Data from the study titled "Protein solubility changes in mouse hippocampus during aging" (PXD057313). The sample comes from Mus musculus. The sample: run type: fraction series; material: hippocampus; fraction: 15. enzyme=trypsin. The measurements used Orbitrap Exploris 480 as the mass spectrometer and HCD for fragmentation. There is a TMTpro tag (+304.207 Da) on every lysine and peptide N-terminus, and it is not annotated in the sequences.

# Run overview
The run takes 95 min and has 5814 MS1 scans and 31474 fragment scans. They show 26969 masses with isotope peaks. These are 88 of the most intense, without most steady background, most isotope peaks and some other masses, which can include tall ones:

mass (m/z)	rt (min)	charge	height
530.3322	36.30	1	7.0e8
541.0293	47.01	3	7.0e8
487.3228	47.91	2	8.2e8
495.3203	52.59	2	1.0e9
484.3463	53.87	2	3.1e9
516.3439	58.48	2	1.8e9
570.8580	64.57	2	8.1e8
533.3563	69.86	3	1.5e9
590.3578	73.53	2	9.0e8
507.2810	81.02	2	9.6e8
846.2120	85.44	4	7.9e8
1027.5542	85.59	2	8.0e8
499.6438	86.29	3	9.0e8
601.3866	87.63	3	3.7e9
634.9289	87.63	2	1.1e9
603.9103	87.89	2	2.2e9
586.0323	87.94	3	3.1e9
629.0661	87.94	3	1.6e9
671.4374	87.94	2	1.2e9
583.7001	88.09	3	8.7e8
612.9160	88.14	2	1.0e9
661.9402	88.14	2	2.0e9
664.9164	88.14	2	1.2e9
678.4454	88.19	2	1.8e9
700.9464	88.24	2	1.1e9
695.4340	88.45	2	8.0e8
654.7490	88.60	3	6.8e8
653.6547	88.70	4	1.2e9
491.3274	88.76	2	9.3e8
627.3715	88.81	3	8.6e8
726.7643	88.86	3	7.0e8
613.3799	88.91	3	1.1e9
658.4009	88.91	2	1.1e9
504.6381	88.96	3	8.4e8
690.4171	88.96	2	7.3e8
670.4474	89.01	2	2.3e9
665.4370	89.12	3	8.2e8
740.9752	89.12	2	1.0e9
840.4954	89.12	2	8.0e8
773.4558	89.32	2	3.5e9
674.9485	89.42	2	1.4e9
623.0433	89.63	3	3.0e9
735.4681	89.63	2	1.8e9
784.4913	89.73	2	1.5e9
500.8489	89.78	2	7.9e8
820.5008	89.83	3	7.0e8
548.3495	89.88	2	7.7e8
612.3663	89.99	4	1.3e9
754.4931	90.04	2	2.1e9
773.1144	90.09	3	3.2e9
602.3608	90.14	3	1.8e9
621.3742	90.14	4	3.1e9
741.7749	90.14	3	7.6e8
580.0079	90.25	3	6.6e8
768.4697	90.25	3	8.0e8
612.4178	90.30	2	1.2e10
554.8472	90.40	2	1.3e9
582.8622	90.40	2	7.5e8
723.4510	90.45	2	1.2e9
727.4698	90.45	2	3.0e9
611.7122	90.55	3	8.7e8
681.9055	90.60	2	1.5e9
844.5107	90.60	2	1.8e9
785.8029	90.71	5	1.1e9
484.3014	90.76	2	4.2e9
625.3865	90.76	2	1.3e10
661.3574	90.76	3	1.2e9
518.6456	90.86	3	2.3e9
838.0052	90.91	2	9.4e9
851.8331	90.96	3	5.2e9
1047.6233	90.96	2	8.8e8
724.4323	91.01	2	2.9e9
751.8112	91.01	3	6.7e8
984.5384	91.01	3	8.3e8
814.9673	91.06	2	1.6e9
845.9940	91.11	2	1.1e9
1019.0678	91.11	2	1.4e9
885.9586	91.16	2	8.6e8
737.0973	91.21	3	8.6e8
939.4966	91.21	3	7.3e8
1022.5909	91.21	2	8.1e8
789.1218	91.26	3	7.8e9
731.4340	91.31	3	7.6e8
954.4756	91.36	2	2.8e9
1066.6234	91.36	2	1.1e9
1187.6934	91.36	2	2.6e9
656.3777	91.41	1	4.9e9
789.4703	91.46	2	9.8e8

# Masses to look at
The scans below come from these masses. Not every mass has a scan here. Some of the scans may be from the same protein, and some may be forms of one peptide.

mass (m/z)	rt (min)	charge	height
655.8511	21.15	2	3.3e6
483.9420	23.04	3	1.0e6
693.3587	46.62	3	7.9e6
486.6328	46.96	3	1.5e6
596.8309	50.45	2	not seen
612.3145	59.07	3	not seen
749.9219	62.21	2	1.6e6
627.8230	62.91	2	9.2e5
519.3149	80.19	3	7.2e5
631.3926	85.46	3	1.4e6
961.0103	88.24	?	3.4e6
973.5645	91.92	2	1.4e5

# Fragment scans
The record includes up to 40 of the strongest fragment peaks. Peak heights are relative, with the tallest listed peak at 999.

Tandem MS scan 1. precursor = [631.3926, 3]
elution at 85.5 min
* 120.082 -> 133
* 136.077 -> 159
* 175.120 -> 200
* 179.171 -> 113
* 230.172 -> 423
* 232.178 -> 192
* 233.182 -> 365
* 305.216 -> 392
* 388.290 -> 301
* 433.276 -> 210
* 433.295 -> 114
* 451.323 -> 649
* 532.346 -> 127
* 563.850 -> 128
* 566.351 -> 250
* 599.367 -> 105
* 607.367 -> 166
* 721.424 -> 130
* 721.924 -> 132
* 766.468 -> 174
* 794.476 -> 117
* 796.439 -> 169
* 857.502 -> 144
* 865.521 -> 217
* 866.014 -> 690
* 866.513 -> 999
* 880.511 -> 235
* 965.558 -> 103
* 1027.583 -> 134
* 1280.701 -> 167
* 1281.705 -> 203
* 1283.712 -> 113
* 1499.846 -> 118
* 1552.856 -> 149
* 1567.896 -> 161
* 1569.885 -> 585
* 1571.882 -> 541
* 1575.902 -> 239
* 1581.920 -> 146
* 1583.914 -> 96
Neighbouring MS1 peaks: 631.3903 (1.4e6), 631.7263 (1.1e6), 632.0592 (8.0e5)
Proposed sequence: QKFNSLDK (prob. 0.99)
Peak labels: Imm-F = 120.082; tag ion = 305.216; b1 = 433.276; b2++ = 433.295; y1 = 451.323; b4++ = 563.850; y2 = 566.351; b5++ = 607.367; b7++ = 721.424; b7++ iso1 = 721.924; y4 = 766.468; y5 = 880.511; y6 = 1027.583

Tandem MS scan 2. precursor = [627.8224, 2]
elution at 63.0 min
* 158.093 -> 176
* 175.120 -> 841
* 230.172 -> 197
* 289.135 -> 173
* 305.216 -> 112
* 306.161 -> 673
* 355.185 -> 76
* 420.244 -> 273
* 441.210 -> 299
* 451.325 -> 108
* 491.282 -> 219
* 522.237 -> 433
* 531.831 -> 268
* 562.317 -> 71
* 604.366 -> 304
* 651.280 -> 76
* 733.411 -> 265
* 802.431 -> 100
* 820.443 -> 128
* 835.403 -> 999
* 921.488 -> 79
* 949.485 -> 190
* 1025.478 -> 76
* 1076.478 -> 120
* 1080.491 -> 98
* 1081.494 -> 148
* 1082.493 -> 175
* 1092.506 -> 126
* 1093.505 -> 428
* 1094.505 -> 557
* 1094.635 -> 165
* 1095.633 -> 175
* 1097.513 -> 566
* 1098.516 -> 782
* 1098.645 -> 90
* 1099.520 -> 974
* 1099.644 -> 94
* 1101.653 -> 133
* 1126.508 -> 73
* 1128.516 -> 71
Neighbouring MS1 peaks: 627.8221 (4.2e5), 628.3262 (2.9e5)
Proposed sequence: DALESEMR (prob. 0.99)
Peak labels: y1-NH3 = 158.093; y1 = 175.120; y2-NH3 = 289.135; tag ion = 305.216; y2 = 306.161; b1 = 420.244; b2 = 491.282; y4 = 522.237; b3 = 604.366; y5 = 651.280; b4 = 733.411; b5-H2O = 802.431; b5 = 820.443; y7 = 835.403; a6 = 921.488; b6 = 949.485

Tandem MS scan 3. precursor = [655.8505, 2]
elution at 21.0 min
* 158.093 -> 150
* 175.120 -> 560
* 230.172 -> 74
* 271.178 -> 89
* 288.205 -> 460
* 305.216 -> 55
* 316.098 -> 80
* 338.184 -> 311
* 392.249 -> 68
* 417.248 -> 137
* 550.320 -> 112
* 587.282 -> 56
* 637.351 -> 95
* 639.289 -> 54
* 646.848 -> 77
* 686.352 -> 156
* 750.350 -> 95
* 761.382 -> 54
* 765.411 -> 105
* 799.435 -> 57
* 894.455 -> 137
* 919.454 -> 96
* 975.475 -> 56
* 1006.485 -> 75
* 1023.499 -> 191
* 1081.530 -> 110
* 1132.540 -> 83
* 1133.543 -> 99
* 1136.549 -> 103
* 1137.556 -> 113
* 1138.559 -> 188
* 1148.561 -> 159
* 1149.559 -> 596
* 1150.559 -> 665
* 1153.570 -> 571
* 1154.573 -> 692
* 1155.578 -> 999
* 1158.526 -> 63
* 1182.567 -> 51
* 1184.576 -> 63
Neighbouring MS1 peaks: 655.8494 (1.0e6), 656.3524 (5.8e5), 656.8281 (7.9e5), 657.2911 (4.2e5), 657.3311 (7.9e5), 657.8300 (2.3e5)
Proposed sequence: SGTSQEELR (prob. 0.99)
Peak labels: y1-NH3 = 158.093; y1 = 175.120; y2-NH3 = 271.178; y2 = 288.205; tag ion = 305.216; b1 = 392.249; y3 = 417.248; b3 = 550.320; b4 = 637.351; precursor-H2O++ = 646.848; y6 = 761.382; b5 = 765.411; b6 = 894.455; y8 = 919.454; b7 = 1023.499

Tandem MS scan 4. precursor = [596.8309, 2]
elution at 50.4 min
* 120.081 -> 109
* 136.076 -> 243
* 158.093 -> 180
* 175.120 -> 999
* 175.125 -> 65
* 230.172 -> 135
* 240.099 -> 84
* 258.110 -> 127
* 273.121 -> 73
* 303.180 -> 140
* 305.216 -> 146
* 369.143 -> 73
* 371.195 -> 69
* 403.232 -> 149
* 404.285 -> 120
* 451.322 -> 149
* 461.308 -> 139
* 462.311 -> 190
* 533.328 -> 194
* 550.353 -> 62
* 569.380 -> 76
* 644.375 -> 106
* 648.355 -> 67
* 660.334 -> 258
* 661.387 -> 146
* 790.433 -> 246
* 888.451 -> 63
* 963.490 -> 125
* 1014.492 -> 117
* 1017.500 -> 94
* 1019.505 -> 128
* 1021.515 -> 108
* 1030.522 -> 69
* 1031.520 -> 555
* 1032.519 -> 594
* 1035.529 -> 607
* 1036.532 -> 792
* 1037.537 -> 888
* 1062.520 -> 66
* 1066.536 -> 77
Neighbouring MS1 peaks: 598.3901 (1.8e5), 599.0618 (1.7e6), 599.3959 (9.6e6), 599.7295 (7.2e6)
Proposed sequence: VEQELDR (prob. 0.75) / none of these (prob. 0.25)
Peak labels: y1-NH3 = 158.093; y1 = 175.120; y2-NH3 = 273.121; tag ion = 305.216; internal QEL = 371.195; y3 = 403.232; b1 = 404.285; b2 = 533.328; y5 = 660.334; b3 = 661.387; b4 = 790.433

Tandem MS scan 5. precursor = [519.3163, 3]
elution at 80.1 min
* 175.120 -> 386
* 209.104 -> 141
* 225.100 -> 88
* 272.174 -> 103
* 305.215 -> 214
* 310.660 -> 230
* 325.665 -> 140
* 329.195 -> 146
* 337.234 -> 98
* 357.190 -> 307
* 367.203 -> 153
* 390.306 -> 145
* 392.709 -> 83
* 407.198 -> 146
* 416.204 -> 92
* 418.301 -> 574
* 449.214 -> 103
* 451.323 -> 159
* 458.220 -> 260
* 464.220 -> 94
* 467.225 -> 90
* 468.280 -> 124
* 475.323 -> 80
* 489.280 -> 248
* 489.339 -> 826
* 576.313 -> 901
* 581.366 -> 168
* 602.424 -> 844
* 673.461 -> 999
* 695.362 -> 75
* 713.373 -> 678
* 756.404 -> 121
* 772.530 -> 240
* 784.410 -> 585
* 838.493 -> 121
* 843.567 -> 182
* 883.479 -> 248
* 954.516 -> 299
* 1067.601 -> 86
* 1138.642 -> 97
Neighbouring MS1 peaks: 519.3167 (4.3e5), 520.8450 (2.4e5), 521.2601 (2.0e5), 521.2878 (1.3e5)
Proposed sequence: LAIAVAHSSQVR (prob. 0.99)
Peak labels: y1 = 175.120; internal AH = 209.104; internal HS = 225.100; tag ion = 305.215; y6++ = 357.190; a1 = 390.306; y7++ = 392.709; b1 = 418.301; y4 = 489.280; b2 = 489.339; y5 = 576.313; b3 = 602.424; b4 = 673.461; y6-H2O = 695.362; y6 = 713.373; b5 = 772.530; y7 = 784.410; b6 = 843.567; y8 = 883.479; y9 = 954.516; y10 = 1067.601; y11 = 1138.642

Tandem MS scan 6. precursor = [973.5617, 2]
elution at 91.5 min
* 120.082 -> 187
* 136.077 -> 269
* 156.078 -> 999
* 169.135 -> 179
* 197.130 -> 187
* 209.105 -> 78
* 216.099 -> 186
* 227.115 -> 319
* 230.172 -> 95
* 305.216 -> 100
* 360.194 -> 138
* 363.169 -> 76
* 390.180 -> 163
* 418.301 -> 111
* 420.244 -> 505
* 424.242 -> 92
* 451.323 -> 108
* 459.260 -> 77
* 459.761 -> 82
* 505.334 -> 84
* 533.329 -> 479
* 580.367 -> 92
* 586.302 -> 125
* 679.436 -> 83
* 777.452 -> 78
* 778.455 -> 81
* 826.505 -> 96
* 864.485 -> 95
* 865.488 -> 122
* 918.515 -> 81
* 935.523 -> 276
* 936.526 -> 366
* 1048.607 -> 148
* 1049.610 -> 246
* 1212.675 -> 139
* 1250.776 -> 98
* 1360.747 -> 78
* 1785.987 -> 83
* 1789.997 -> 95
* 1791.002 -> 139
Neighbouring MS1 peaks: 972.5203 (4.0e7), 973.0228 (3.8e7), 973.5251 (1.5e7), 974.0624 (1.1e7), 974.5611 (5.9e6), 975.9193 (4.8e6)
Proposed sequence: LAFLNVQAAEEALPR (prob. 0.60) / none of these (prob. 0.40)
Peak labels: Imm-F = 120.082; tag ion = 305.216; b1 = 418.301

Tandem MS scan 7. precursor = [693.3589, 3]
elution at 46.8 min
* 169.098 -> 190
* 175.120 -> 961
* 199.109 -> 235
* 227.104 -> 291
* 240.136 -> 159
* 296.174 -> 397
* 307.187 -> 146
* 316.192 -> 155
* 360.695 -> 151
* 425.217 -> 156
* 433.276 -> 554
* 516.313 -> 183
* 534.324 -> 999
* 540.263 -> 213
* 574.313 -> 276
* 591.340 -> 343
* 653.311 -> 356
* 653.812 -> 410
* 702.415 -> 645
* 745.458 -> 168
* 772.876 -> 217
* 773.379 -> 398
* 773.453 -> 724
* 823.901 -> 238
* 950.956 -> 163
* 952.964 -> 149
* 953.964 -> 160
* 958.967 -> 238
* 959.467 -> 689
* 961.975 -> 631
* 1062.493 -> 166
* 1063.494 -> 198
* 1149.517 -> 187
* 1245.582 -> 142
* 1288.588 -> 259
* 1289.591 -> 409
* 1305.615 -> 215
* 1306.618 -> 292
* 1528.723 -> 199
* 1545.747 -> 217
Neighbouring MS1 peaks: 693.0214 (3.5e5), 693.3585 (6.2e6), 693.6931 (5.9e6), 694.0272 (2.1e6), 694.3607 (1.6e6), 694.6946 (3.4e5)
Proposed sequence: QTPAAPETEEEPYRR (prob. 0.99)
Peak labels: internal PA = 169.098; y1 = 175.120; internal TP = 199.109; internal PE = 227.104; internal PAA = 240.136; y4++ = 296.174; y5++ = 360.695; y6++ = 425.217; b1 = 433.276; b2-H2O = 516.313; b2 = 534.324; y8++ = 540.263; y4-NH3 = 574.313; y4 = 591.340; y10++ = 653.311; y10++ iso1 = 653.812; b4 = 702.415; a5 = 745.458; y13++ = 772.876; y13++ iso1 = 773.379; b5 = 773.453; y8-NH3 = 1062.493; y8-NH3 iso1 = 1063.494; y10-NH3 = 1288.588; y10-NH3 iso1 = 1289.591; y10 = 1305.615; y10 iso1 = 1306.618

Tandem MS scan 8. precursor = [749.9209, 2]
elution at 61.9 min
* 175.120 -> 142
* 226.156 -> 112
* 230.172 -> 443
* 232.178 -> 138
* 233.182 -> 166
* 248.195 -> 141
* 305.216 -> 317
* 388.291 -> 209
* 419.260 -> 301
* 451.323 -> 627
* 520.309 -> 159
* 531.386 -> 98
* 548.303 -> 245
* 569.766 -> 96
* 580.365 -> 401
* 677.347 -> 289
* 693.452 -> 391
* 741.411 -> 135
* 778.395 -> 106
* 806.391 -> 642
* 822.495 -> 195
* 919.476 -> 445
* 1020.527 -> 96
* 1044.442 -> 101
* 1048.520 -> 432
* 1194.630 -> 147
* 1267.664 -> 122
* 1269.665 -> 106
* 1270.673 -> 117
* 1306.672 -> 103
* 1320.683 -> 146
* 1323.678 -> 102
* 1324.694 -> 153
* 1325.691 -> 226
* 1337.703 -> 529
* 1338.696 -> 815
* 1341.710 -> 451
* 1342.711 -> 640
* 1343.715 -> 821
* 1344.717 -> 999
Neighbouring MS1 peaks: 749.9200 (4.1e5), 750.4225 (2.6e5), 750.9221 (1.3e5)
Proposed sequence: NEEELEK (prob. 0.99)
Peak labels: tag ion = 305.216; b1 = 419.260; y1 = 451.323; a2 = 520.309; b2 = 548.303; y2 = 580.365; b3 = 677.347; y3 = 693.452; precursor-NH3++ = 741.411; a4 = 778.395; b4 = 806.391; y4 = 822.495; b5 = 919.476; a6 = 1020.527; b6 = 1048.520

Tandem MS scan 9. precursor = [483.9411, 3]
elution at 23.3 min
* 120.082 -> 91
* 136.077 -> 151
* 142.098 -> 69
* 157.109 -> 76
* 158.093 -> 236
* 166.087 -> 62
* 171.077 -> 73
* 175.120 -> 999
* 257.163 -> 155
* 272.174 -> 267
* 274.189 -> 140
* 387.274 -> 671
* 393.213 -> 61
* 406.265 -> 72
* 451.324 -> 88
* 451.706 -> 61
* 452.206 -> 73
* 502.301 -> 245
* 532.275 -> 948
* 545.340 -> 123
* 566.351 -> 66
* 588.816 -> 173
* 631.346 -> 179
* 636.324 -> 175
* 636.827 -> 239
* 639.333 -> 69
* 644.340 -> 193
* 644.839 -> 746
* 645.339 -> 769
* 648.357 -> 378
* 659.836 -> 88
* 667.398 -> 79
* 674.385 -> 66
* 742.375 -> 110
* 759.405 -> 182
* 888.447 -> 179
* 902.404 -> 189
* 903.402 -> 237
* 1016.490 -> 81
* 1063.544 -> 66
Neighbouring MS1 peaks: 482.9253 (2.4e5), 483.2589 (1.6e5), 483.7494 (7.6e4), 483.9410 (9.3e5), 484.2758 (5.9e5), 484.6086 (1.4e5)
Proposed sequence: TREQEDIVR (prob. 0.99)
Peak labels: y1-H2O = 157.109; y1-NH3 = 158.093; y1 = 175.120; y2-NH3 = 257.163; y2 = 274.189; y3 = 387.274; b1 = 406.265; y4 = 502.301; b6++ = 532.275; b2-NH3 = 545.340; b7++ = 588.816; y5 = 631.346; b3-NH3 = 674.385; y6-NH3 = 742.375; y6 = 759.405; y7 = 888.447; b6 = 1063.544

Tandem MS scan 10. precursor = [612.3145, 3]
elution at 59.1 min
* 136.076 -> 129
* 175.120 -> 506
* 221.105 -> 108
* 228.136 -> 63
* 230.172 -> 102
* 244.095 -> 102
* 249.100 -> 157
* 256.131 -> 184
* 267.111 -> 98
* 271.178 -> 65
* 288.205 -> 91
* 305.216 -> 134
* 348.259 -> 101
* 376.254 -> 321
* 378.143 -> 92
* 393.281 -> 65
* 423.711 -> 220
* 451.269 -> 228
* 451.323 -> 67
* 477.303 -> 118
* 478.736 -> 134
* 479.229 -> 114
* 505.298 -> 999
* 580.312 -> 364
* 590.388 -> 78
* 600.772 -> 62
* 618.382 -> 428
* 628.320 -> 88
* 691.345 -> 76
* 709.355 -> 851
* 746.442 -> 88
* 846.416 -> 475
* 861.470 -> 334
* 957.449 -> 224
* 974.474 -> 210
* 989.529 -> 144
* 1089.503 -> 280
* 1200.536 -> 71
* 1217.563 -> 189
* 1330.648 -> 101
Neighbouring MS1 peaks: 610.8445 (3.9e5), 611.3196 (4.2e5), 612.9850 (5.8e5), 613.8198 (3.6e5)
Proposed sequence: AEIQDQHEEYIR (prob. 0.90)
Peak labels: Imm-Y = 136.076; y1 = 175.120; internal QD = 244.095; internal HE-H2O = 249.100; internal HE = 267.111; y2-NH3 = 271.178; y2 = 288.205; tag ion = 305.216; a1 = 348.259; b1 = 376.254; y6++ = 423.711; y3 = 451.269; a2 = 477.303; y7-H2O++ = 478.736; y7-NH3++ = 479.229; b2 = 505.298; y4 = 580.312; a3 = 590.388; y9-NH3++ = 600.772; b3 = 618.382; b8++ = 628.320; y5-H2O = 691.345; y5 = 709.355; b4 = 746.442; y6 = 846.416; b5 = 861.470; y7-NH3 = 957.449; y7 = 974.474; b6 = 989.529; y8 = 1089.503; y9-NH3 = 1200.536; y9 = 1217.563; y10 = 1330.648

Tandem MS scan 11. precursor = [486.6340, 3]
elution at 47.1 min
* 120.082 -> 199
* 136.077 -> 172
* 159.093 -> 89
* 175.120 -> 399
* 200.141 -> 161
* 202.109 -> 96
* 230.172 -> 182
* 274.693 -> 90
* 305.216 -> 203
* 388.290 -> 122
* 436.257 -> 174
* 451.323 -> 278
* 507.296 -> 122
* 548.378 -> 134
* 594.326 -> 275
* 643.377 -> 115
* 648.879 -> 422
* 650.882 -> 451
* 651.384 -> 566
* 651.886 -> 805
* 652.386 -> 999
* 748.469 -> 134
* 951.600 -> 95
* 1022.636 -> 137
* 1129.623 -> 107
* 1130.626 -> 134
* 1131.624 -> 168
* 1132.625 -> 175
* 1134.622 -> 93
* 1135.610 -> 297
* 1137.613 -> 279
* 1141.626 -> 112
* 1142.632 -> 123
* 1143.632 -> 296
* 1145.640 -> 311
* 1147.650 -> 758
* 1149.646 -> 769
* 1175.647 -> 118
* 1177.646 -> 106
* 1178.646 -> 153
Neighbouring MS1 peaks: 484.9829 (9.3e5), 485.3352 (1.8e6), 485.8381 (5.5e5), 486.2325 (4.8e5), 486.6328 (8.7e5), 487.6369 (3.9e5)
Proposed sequence: MASVTGKR (prob. 0.85) / none of these (prob. 0.15)
Peak labels: y1 = 175.120; tag ion = 305.216; b1 = 436.257; b2 = 507.296; b3 = 594.326; y4-NH3 = 748.469; y6 = 951.600; y7 = 1022.636

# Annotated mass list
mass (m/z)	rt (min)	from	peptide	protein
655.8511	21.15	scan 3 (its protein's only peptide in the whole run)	SGTSQEELR	Kif1a (rests on one peptide)
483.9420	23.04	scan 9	TREQEDIVR	Itsn2
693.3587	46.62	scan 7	QTPAAPETEEEPYRR	Mtx1
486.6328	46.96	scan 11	MASVTGKR	Gpd2
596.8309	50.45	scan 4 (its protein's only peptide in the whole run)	VEQELDR (uncertain)	Renbp, if the peptide is right (rests on one peptide)
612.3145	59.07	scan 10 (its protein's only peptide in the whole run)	AEIQDQHEEYIR	Kif3c (rests on one peptide)
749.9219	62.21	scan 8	NEEELEK	Mtx1 (or a close relative)
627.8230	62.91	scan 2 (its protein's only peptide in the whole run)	DALESEMR	Dnajc13 (rests on one peptide)
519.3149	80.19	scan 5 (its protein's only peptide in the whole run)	LAIAVAHSSQVR	Lrrc73 (rests on one peptide)
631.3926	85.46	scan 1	QKFNSLDK	Itsn2
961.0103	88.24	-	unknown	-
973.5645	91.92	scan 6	LAFLNVQAAEEALPR (uncertain)	Gpd2, if the peptide is right

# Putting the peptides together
- Scans 1 and 9: 2 peptides of Intersectin-2 (Itsn2, Q9Z0R6). These scans cover residues 251-258 and 476-484 of its 1659 residues.
- Scans 7 and 8: 2 peptides of Metaxin-1 (Mtx1, A0A6I8MWZ8). These scans cover residues 306-312 and 398-412 of its 461 residues. 1 of the peptides could also come from a close relative.